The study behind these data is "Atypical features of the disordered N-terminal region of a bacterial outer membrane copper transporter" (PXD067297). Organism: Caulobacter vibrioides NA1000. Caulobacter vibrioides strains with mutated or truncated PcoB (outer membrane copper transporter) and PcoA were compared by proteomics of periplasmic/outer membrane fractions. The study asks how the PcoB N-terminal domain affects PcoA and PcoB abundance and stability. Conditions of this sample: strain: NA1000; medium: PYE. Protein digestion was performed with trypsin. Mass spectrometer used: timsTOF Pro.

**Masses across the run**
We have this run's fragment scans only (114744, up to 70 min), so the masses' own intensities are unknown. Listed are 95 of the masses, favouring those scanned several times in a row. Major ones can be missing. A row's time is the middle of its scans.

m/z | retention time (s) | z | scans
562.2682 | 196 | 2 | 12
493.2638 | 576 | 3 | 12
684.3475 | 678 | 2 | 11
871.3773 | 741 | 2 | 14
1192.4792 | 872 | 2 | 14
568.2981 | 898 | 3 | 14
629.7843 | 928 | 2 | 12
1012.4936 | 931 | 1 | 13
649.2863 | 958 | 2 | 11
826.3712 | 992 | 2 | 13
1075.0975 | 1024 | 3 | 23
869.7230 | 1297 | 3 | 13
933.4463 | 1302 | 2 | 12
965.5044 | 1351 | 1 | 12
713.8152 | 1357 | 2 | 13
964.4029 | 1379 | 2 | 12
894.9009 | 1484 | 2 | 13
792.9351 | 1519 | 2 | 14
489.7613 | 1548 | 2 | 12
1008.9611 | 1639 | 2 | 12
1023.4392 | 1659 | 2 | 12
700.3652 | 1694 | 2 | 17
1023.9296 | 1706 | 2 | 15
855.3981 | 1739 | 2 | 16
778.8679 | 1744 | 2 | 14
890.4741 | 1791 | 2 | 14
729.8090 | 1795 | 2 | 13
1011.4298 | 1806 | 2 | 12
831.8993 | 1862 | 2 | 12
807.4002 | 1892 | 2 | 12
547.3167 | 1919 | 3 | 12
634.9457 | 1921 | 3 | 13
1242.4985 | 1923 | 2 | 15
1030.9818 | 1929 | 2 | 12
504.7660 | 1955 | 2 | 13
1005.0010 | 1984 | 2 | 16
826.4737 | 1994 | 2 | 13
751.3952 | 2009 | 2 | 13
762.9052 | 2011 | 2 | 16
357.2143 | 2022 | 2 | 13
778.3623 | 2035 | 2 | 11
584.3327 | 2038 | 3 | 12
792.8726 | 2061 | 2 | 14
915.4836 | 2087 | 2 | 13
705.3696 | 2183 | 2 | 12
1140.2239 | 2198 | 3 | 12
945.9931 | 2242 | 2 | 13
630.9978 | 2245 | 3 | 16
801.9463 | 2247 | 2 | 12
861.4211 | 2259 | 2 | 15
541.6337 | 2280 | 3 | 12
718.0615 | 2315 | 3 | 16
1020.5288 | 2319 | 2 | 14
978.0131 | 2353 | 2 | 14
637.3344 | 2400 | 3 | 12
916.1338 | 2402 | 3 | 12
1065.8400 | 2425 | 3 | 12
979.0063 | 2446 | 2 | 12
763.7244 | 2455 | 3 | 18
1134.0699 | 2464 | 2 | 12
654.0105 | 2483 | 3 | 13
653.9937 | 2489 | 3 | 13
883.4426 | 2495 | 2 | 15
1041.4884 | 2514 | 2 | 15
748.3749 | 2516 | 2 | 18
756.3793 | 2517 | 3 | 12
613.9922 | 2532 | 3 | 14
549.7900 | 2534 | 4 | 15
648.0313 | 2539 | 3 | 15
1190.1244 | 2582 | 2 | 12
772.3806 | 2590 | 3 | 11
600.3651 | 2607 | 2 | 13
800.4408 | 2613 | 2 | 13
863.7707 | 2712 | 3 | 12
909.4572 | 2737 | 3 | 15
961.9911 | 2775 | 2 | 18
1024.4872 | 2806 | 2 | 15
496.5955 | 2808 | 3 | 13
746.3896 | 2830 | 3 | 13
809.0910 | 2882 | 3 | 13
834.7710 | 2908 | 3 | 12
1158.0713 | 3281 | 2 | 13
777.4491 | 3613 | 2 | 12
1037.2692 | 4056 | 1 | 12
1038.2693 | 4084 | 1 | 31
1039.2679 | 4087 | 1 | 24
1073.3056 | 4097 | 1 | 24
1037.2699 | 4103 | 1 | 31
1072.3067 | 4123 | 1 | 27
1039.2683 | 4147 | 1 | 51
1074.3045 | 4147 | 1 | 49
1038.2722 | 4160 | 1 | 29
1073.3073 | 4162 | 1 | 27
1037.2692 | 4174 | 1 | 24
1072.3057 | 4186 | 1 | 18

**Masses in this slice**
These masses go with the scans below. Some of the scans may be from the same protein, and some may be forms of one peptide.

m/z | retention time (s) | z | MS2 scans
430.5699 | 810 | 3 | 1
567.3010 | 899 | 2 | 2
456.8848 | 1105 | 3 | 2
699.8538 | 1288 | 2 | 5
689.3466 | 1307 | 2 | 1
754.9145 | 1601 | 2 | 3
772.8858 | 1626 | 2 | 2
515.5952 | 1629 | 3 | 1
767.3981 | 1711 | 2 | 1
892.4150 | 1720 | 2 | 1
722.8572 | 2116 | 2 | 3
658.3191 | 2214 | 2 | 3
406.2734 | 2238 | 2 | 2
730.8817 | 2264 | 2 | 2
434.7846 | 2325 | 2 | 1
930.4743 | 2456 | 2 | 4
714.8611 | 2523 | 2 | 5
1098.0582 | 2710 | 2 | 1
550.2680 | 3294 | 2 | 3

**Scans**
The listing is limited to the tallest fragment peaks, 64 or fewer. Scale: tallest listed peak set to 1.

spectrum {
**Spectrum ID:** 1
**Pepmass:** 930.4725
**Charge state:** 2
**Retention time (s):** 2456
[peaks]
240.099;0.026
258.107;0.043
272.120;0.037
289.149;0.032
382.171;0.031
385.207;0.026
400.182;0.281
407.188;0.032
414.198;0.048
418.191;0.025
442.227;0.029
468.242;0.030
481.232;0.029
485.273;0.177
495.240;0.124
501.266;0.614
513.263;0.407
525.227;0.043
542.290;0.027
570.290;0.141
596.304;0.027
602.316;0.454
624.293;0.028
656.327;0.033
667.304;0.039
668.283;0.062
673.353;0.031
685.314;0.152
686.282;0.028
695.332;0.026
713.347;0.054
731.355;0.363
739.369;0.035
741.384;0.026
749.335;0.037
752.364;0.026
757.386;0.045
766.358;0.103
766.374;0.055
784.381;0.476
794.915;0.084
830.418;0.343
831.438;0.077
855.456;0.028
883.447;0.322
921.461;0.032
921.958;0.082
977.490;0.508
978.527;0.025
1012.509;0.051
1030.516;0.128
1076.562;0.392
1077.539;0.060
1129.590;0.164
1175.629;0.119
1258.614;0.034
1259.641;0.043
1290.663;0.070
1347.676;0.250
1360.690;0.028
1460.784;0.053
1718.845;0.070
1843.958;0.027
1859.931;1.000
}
Peak assignments: y5 501.266, y6 602.316, y7 731.355, y8 830.418, y9 977.490, y10 1076.562, y11 1175.629, y12 1290.663, y13 1347.676, y14 1460.784, y15 2+ 794.915, b3 272.120, b4 400.182, b5 513.263, b6 570.290, b7 685.314, b8 784.381, b9 883.447, b10 1030.516, b11 1129.590, b12 1258.614, y7-H2O 713.347, b4-H2O 382.171, b7-H2O 667.304, b7-NH3 668.283, b8-H2O 766.374, b10-H2O 1012.509, a5 485.273, a6 542.290, a9 855.456, p-H2O 2+ 921.461, p-NH3 2+ 921.958, p 1859.931, internal-EQ-H2O 240.099, internal-EQ 258.107, internal-LGDV 385.207, internal-QLGD 414.198, internal-AEQL 442.227
Assignment: AAEQLGDVVFVETPEAGK [0.99]
Source protein: Glycine cleavage system H protein (gcvH, B8H4V5)

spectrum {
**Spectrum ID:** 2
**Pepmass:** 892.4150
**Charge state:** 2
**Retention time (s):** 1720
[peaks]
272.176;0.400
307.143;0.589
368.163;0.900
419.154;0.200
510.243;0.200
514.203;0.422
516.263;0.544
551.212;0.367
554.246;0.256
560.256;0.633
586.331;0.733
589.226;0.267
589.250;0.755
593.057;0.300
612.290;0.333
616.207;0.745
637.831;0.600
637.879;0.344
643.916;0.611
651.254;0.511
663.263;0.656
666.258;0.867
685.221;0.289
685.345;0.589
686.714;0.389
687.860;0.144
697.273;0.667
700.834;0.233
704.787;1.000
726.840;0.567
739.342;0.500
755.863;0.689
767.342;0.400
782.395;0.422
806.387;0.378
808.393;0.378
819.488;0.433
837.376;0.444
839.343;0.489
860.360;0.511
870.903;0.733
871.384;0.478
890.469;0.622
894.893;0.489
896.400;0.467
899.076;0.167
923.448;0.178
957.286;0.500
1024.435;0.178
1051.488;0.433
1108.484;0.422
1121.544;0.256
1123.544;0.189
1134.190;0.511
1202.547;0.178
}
Peak assignments: none made
Assignment: no reliable match

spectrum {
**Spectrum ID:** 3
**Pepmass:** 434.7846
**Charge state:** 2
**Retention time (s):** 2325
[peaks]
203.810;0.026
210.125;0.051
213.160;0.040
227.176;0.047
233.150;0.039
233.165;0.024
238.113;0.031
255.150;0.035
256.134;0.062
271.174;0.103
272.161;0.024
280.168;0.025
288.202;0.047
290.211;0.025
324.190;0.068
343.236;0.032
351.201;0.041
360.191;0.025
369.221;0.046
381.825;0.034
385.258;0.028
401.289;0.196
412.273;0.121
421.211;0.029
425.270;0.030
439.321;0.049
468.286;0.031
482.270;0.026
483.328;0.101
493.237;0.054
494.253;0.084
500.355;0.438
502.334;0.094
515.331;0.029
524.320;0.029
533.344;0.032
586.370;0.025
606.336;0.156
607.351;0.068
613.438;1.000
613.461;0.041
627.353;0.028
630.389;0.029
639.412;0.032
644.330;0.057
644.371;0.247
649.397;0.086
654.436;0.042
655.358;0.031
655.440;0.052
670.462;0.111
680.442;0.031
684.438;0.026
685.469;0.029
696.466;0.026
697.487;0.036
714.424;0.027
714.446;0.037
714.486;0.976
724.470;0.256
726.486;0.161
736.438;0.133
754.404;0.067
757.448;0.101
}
Peak assignments: y2 288.202, y3 401.289, y4 500.355, y5 613.438, y6 714.486, b2 256.134, b3 369.221, b4 468.286, y2-NH3 271.174, y4-NH3 483.328, y6-H2O 696.466, b3-H2O 351.201, internal-LV 213.160, internal-LL 227.176
Assignment: (+57.02)-PTLVLLR [0.80]
Source protein: 2,3-bisphosphoglycerate-dependent phosphoglycerate mutase (gpmA, B8GYN6), if the peptide is right

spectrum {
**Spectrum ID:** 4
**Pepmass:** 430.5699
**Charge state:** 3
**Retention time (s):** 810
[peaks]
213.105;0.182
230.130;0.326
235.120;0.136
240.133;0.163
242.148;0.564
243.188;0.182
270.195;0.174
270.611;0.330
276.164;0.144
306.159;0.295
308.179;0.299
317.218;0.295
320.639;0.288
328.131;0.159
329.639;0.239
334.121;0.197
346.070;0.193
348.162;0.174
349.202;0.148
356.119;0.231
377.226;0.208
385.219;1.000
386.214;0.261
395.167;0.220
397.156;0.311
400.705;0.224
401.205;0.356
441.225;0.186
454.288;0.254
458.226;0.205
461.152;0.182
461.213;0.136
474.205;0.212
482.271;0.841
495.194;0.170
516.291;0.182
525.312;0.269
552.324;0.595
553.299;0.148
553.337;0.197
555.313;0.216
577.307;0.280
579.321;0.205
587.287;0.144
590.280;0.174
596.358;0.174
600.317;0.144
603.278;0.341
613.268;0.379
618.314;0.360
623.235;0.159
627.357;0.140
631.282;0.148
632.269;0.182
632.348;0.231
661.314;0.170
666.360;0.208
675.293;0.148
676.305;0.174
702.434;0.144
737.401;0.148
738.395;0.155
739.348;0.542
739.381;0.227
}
Peak assignments: y3 317.218, y5 2+ 276.164, y6 666.360, y7 737.401, b2 270.195, b3 385.219, b4 482.271, b5 553.299, b7 739.381, a5 525.312
Assignment: RLDPAADPHAVK [0.99]
Source protein: Phytoene/squalene synthase family protein (CCNA_02066, A0A0H3CB12)

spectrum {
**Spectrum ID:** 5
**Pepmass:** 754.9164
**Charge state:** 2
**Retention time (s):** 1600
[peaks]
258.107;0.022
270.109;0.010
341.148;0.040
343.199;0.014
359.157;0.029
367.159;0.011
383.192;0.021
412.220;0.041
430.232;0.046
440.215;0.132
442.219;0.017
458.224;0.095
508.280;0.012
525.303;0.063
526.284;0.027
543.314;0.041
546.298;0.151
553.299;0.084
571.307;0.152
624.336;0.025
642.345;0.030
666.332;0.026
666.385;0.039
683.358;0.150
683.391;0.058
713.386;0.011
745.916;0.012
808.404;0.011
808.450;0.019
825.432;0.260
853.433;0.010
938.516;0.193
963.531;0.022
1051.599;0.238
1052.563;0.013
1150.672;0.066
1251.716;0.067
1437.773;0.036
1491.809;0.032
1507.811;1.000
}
Peak assignments: y5 546.298, y6 683.358, y8 825.432, y9 938.516, y10 1051.599, y11 1150.672, y12 1251.716, y14 1437.773, b3 258.107, b4 359.157, b5 458.224, b6 571.307, b10 963.531, y6-NH3 666.332, y8-NH3 808.404, b4-H2O 341.148, b5-H2O 440.215, b6-H2O 553.299, b7-H2O 666.385, b9-H2O 808.450, a5 430.232, a6 543.314
Assignment: AGETVLIAAHGNSLR [0.99]
Source protein: 2,3-bisphosphoglycerate-dependent phosphoglycerate mutase (gpmA, B8GYN6)

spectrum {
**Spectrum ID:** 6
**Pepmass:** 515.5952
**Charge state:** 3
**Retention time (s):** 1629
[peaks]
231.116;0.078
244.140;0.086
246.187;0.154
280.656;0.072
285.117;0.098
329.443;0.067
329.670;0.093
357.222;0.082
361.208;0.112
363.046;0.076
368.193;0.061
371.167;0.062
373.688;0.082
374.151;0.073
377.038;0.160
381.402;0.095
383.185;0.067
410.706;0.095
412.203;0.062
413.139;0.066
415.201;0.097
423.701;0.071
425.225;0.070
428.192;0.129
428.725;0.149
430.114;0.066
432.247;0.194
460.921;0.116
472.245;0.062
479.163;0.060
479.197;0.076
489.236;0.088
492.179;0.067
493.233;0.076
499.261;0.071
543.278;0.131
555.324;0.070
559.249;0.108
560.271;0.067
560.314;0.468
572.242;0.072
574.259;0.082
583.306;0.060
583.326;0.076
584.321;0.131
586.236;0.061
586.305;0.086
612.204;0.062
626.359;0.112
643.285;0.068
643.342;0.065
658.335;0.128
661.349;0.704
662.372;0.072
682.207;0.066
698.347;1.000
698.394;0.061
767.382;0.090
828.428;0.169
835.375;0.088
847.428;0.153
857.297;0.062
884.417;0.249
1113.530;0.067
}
Peak assignments: y3 361.208, y4 432.247, y5 2+ 280.656, y6 661.349, y7 847.428, b2 244.140, b3 357.222, b5 583.326, b6 698.347, b7 884.417, b8 2+ 493.233, b9 1113.530, y5-NH3 543.278, y6-H2O 643.342, a5 555.324
Assignment: SRLPEDWTQADVK [0.99]
Source protein: Phytoene/squalene synthase family protein (CCNA_02066, A0A0H3CB12)

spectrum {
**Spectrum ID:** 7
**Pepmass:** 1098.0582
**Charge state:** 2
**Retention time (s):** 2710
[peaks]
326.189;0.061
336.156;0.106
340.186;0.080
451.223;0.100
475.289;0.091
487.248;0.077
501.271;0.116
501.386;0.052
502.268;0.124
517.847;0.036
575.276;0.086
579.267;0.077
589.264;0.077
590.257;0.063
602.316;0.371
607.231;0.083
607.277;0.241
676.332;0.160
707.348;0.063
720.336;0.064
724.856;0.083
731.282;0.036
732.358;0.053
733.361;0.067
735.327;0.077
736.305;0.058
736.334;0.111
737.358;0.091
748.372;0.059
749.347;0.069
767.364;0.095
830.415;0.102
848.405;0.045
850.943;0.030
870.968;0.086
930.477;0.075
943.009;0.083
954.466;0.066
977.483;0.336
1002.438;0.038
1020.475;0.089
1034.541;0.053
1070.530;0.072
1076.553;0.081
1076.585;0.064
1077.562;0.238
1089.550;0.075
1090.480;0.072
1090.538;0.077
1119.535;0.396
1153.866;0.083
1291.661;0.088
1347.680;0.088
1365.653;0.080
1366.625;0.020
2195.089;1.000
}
Compared with scan 1, this peptide measures about 335.17 Da heavier. The peaks in common include that scan's y5, y6, y8, y9, y10 and y13. Moved by the same mass: that scan's b3 to 607.277 (b6 here), b7 to 1020.475 (b10 here), b8 to 1119.535 (b11 here).
Peak assignments: y5 501.271, y6 602.316, y8 830.415, y9 977.483, y10 1076.553, y13 1347.680, y18 2+ 930.477, b3 336.156, b6 607.277, b7 735.327, b8 848.405, b10 1020.475, b11 1119.535, b13 1365.653, b6-H2O 589.264, b10-H2O 1002.438, p-NH3 2+ 1089.550, p 2195.089
Assignment: TAYAAEQLGDVVFVETPEAGK [0.90]
Source protein: Glycine cleavage system H protein (gcvH, B8H4V5)

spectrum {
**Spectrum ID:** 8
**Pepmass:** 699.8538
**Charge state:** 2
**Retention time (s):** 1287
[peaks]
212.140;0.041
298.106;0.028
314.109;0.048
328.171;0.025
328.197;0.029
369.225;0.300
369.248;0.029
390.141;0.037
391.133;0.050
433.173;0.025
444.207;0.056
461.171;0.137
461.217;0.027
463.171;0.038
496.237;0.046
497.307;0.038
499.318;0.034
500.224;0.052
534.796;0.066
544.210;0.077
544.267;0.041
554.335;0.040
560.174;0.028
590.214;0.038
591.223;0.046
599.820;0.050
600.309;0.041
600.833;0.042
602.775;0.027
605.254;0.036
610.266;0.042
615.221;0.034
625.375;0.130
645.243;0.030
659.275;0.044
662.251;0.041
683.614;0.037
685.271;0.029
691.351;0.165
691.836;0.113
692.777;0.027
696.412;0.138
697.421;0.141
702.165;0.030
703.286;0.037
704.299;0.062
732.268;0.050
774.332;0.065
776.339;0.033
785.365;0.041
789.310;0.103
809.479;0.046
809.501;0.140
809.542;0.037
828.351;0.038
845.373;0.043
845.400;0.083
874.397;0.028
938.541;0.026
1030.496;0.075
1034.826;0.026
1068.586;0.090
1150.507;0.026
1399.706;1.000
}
Peak assignments: y3 369.225, y5 554.335, y6 625.375, y7 696.412, y8 809.501, y9 938.541, y11 2+ 599.820, b4 461.171, b5 590.214, b6 703.286, b7 774.332, b8 845.373, b10 1030.496, a4 433.173, p-NH3 2+ 691.351, internal-AAGK 328.197
Assignment: EAMEEIAAGKPPR [0.98]
Source protein: Phytoene/squalene synthase family protein (CCNA_02066, A0A0H3CB12)

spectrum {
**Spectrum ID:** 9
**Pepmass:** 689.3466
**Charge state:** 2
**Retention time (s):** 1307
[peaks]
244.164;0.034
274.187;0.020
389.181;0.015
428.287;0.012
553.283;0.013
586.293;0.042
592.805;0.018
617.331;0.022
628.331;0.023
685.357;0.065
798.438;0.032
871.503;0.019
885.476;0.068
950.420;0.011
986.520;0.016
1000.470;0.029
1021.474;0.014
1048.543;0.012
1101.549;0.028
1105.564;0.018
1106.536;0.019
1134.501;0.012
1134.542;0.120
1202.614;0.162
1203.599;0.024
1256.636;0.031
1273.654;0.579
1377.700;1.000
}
Peak assignments: y2 244.164, y4 428.287, y8 871.503, y9 986.520, y10 1101.549, b8 950.420, b9 1021.474, b10 1134.542, p 1377.700
Assignment: YLDDSRAEALPK [0.90]
Source protein: 2,3-bisphosphoglycerate-dependent phosphoglycerate mutase (gpmA, B8GYN6)

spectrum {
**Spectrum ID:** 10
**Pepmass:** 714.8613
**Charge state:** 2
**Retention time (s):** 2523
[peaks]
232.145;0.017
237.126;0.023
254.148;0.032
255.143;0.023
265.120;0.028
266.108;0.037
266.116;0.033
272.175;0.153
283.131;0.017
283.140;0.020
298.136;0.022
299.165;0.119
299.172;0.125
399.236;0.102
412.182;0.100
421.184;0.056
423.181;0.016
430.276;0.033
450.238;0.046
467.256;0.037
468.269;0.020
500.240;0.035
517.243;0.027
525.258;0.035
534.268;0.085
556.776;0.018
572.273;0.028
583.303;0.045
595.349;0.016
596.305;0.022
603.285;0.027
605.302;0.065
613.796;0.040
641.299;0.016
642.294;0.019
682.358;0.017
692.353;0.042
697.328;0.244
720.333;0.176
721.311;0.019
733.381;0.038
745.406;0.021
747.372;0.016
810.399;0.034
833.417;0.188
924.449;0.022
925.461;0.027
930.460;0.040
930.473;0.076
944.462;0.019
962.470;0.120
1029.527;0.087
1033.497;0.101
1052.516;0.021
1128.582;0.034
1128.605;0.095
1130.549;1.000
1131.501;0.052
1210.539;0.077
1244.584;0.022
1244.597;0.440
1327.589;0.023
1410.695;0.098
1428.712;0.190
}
Peak assignments: y3 421.184, y4 534.268, y5 605.302, y6 720.333, y7 833.417, y8 962.470, y9 1033.497, y9 2+ 517.243, y10 1130.549, y11 1244.597, b3 299.172, b5 467.256, b6 596.305, y8-H2O 944.462, y10-H2O 2+ 556.776, y11-H2O 2+ 613.796, b5-NH3 450.238, b7-NH3 692.353, p 1428.712, internal-ANP 283.140, internal-NPAE 412.182
Assignment: LANPAELDALMDR [0.99]
Source protein: Glycine cleavage system H protein (gcvH, B8H4V5)
Likely co-fragmented peptide: WIVVDAENAVVGR, 2+, precursor 714.38. Ions: b3 399.236, y4 430.276, y9 930.460, y10 1029.527, y11 1128.605

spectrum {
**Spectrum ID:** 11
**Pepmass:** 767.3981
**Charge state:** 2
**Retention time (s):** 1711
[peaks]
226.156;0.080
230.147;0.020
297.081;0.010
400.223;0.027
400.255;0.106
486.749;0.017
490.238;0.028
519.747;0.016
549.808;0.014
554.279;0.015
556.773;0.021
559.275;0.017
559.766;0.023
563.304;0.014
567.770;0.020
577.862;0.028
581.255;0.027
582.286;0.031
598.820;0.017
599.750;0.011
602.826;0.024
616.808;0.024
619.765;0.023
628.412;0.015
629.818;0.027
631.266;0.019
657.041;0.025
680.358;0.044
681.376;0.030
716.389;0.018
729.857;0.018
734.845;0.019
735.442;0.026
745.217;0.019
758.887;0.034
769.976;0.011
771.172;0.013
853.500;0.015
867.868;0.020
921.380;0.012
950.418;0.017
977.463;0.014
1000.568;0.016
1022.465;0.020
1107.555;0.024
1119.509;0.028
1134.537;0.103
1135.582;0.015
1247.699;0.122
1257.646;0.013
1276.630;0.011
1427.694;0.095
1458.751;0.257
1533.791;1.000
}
Against scan 9, this peptide measures about 156.10 Da heavier. The peaks in common include that scan's b8 and b10. Moved by the same mass: scan 9's y10 to 1257.646 (y12 here).
Peak assignments: y4 400.255, y12 1257.646, b8 950.418, b10 1134.537, b10 2+ 567.770, b12 2+ 680.358, b13 1458.751, y11-NH3 2+ 563.304, p-NH3 2+ 758.887, p 1533.791
Assignment: YLDDSRAEALPKVG [0.90]
Source protein: 2,3-bisphosphoglycerate-dependent phosphoglycerate mutase (gpmA, B8GYN6)

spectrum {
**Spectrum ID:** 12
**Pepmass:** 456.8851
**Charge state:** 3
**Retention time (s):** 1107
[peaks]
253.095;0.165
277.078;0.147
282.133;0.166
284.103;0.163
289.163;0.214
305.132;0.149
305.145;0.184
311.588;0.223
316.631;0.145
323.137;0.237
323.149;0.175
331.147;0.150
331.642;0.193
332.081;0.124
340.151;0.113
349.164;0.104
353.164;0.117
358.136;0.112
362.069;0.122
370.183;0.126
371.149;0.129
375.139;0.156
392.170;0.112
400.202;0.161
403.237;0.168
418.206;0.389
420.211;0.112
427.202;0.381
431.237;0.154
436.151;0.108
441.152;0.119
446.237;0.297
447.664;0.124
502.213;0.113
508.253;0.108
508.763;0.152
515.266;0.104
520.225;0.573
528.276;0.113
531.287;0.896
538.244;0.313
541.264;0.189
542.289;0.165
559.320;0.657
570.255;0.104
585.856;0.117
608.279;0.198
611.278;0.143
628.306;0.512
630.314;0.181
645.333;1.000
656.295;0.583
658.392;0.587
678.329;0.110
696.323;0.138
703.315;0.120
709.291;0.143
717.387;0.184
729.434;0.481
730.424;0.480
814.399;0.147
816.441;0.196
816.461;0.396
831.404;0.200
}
Peak assignments: y2 289.163, y3 418.206, y4 531.287, y5 645.333, y6 831.404, b3 323.149, b5 538.244, y5-NH3 628.306, y6-NH3 814.399, b3-H2O 305.132, b4-H2O 392.170, b5-H2O 520.225
Assignment: HGQSQWNLENR [0.99]
Source protein: 2,3-bisphosphoglycerate-dependent phosphoglycerate mutase (gpmA, B8GYN6)

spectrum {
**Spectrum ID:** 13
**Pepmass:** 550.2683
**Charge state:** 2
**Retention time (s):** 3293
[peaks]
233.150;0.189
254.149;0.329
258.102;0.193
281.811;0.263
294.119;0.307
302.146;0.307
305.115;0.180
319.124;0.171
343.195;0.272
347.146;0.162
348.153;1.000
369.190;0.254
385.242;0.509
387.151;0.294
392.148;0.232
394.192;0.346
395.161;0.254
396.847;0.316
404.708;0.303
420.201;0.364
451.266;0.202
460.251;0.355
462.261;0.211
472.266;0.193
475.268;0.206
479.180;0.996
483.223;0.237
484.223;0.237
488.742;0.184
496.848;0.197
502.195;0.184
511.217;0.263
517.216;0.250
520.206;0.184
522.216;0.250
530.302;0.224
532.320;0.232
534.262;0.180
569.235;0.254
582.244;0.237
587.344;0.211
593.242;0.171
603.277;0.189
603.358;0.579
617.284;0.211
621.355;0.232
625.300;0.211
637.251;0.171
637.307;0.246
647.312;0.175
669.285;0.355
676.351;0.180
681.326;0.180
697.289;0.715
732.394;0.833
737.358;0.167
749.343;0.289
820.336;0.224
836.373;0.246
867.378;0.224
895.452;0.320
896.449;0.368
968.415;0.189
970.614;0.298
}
Peak assignments: y2 233.150, y6 621.355, b4 479.180, b6 697.289, b8 867.378, y4-H2O 385.242, y5-H2O 532.320, y6-H2O 603.358, y7-H2O 732.394, y8-H2O 895.452, a6 669.285, internal-YEAF 511.217
Assignment: DAYEAFLGTL [0.90]
Source protein: Glycine cleavage system H protein (gcvH, B8H4V5)

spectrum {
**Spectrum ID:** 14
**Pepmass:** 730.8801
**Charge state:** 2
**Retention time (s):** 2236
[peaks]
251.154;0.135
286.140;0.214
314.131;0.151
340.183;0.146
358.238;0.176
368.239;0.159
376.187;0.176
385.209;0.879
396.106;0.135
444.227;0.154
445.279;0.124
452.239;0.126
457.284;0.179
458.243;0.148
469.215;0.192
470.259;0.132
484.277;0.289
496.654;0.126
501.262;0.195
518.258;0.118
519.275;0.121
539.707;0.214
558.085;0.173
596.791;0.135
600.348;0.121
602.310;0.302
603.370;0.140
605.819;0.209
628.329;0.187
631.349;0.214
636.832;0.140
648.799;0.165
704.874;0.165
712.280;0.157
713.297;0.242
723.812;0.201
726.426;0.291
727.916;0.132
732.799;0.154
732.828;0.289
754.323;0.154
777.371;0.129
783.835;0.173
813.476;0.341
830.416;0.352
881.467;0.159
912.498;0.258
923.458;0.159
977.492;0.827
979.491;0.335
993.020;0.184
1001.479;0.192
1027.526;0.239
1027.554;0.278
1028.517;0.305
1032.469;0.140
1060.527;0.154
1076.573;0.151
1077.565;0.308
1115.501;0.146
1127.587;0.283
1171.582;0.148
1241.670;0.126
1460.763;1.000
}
Compared with scan 1, this peptide measures about 399.18 Da lighter. Recurring here: scan 1's y5, y6, y8, y9 and y10.
Peak assignments: y5 501.262, y6 602.310, y8 830.416, y9 977.492, y10 1076.573, b3 286.140, b4 385.209, b5 484.277, b6 631.349, y12-H2O 2+ 636.832, p 1460.763, internal-FVE 376.187, internal-VVFV 445.279
Assignment: LGDVVFVETPEAGK [0.80]
Source protein: Glycine cleavage system H protein (gcvH, B8H4V5), if the peptide is right

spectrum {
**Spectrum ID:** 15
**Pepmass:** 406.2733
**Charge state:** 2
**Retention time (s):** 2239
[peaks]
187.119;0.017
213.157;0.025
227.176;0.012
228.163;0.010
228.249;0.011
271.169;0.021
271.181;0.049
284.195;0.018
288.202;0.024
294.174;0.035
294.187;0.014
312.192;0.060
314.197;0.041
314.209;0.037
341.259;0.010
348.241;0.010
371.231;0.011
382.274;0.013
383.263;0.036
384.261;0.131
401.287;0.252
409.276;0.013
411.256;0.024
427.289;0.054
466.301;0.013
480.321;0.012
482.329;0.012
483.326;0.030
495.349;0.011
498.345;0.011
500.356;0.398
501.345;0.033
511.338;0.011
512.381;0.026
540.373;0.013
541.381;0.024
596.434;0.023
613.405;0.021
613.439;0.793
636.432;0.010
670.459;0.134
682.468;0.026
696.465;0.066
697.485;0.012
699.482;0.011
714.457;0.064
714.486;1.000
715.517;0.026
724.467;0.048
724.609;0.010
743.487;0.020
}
Peak assignments: y2 288.202, y3 401.287, y4 500.356, y5 613.439, y6 714.486, b3 312.192, b4 411.256, y3-NH3 384.261, y4-NH3 483.326, a3 284.195, a4 383.263, internal-LV 213.157, internal-LL 227.176, internal-TLV 314.209, internal-TLVL 427.289
Assignment: PTLVLLR [0.99]
Source protein: 2,3-bisphosphoglycerate-dependent phosphoglycerate mutase (gpmA, B8GYN6)

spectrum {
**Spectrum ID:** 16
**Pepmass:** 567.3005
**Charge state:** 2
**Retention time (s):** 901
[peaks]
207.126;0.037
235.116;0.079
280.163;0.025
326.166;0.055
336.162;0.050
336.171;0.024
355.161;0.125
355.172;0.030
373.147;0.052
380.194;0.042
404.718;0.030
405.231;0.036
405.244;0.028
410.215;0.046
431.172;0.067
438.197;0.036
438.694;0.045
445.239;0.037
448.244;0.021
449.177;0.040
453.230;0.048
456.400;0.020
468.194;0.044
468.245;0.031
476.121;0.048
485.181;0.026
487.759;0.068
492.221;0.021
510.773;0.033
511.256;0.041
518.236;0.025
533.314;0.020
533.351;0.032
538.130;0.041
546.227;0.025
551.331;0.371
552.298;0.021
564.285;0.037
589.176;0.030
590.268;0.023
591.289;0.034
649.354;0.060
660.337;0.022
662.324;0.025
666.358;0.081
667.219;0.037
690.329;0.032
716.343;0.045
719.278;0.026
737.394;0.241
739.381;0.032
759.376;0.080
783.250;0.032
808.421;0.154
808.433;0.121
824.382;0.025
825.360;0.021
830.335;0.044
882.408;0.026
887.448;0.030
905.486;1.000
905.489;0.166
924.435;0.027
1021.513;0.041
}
Peak assignments: y5 551.331, y6 666.358, y7 737.394, y8 808.433, y8 2+ 404.718, y9 905.486, b5 468.245, internal-DPAA 355.161
Assignment: LDPAADPHAVK [0.99]
Source protein: Phytoene/squalene synthase family protein (CCNA_02066, A0A0H3CB12)

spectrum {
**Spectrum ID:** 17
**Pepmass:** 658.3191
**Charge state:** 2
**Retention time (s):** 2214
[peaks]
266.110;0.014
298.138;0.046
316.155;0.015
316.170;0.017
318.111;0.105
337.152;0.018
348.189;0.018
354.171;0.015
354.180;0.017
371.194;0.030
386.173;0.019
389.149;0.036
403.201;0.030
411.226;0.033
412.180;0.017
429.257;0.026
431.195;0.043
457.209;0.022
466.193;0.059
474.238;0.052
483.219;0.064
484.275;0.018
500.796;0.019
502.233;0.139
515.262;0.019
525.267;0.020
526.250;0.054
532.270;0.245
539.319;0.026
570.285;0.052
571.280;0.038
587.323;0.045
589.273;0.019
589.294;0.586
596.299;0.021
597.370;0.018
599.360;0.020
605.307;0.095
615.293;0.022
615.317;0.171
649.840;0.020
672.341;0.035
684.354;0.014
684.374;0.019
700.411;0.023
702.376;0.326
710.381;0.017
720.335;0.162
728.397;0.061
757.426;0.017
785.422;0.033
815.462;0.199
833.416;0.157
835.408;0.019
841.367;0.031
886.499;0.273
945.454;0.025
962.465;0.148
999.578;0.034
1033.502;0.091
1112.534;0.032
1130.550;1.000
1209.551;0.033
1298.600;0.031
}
Against scan 10, this peptide measures about 113.08 Da lighter. The peaks in common include scan 10's y5, y6, y7, y8, y9 and y10. Shifted by that mass: scan 10's b5 to 354.180 (b4 here), b6 to 483.219 (b5 here).
Peak assignments: y5 605.307, y6 720.335, y7 833.416, y8 962.465, y9 1033.502, y10 1130.550, b4 354.180, b5 483.219, b6 596.299, y10-H2O 1112.534, b3-NH3 266.110, b4-NH3 337.152, b5-NH3 466.193, internal-PAE 298.138, internal-ALM 316.170, internal-PAEL 411.226, internal-NPAE 412.180, internal-DALM 431.195, internal-PAELD 526.250
Assignment: ANPAELDALMDR [0.99]
Source protein: Glycine cleavage system H protein (gcvH, B8H4V5)

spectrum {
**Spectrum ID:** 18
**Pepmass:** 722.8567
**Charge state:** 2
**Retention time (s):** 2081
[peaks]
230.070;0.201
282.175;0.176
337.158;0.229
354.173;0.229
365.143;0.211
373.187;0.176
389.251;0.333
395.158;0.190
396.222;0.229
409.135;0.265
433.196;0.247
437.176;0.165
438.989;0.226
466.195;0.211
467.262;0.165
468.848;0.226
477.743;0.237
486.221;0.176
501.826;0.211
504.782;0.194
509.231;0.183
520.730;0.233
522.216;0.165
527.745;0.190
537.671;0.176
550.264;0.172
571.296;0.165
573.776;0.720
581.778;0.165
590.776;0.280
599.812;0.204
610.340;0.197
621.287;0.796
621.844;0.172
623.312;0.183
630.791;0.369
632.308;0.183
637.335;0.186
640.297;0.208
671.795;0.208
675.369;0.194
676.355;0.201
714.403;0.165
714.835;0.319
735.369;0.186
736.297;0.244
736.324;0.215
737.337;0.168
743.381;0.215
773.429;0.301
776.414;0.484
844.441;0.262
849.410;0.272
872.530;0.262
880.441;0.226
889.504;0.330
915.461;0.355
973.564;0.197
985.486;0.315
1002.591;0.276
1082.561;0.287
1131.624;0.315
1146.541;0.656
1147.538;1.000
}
Compared with scan 10, the neutral mass is about 15.99 Da heavier. The peaks in common include that scan's b5. Moved by the same mass: that scan's y3 to 437.176, y4 to 550.264, y6 to 736.324, y7 to 849.410, y10 to 1146.541.
Peak assignments: y3 437.176, y4 550.264, y6 736.324, y7 849.410, y10 1146.541, y10 2+ 573.776, y11 2+ 630.791, b4 396.222, b5 467.262, y9-CH4SO 985.486
Assignment: LANPAELDALM(+15.99)DR [0.99]
Source protein: Glycine cleavage system H protein (gcvH, B8H4V5)

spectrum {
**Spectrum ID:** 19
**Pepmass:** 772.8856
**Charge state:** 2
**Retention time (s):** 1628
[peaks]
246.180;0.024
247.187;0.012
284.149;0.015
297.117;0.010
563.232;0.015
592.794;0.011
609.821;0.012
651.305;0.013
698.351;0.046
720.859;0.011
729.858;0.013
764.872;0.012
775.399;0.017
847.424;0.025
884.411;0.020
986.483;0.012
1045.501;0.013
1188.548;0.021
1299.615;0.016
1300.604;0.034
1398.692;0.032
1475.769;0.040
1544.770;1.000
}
The same neutral mass as scan 6, at another charge and at about the same time. The peaks in common include scan 6's b6, b7 and y7.
Peak assignments: y2 246.180, y7 847.424, y10 1188.548, b6 698.351, b7 884.411, b10 2+ 592.794, b11 1299.615, b12 1398.692, y12-NH3 2+ 720.859, p 1544.770
Assignment: SRLPEDWTQADVK [0.90]
Source protein: Phytoene/squalene synthase family protein (CCNA_02066, A0A0H3CB12)

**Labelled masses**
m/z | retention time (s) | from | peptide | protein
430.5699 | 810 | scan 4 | RLDPAADPHAVK | Phytoene/squalene synthase family protein (A0A0H3CB12)
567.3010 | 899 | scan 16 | LDPAADPHAVK | Phytoene/squalene synthase family protein (A0A0H3CB12)
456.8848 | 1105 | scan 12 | HGQSQWNLENR | gpmA
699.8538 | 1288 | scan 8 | EAMEEIAAGKPPR | Phytoene/squalene synthase family protein (A0A0H3CB12)
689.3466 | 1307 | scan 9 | YLDDSRAEALPK | gpmA
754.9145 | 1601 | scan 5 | AGETVLIAAHGNSLR | gpmA
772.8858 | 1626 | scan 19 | SRLPEDWTQADVK | Phytoene/squalene synthase family protein (A0A0H3CB12)
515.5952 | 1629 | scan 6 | SRLPEDWTQADVK | Phytoene/squalene synthase family protein (A0A0H3CB12)
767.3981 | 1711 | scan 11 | YLDDSRAEALPKVG | gpmA
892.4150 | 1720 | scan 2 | unassigned | -
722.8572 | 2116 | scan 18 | LANPAELDALM(+15.99)DR | gcvH
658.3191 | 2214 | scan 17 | ANPAELDALMDR | gcvH
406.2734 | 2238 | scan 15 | PTLVLLR | gpmA
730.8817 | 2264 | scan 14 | LGDVVFVETPEAGK (uncertain) | gcvH, if the peptide is right
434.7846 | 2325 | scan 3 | (+57.02)-PTLVLLR (uncertain) | gpmA, if the peptide is right
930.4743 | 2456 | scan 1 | AAEQLGDVVFVETPEAGK | gcvH
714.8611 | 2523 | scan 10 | LANPAELDALMDR | gcvH
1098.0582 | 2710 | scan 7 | TAYAAEQLGDVVFVETPEAGK | gcvH
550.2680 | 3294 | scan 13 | DAYEAFLGTL | gcvH

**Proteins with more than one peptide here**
- Scans 1, 7, 10, 13, 17 and 18: 5 peptides of Glycine cleavage system H protein (gcvH, B8H4V5). These scans cover residues 22-42 and 99-121 of its 121 residues. Scan 14 may belong here too.
- Scans 4, 6, 8, 16 and 19: 4 peptides of Phytoene/squalene synthase family protein (CCNA_02066, A0A0H3CB12). These scans cover residues 66-78, 136-147 and 167-179 of its 237 residues.
- Scans 5, 9, 11, 12 and 15: 5 peptides of 2,3-bisphosphoglycerate-dependent phosphoglycerate mutase (gpmA, B8GYN6). These scans cover residues 2-19, 170-184 and 224-237 of its 237 residues. Scan 3 may belong here too.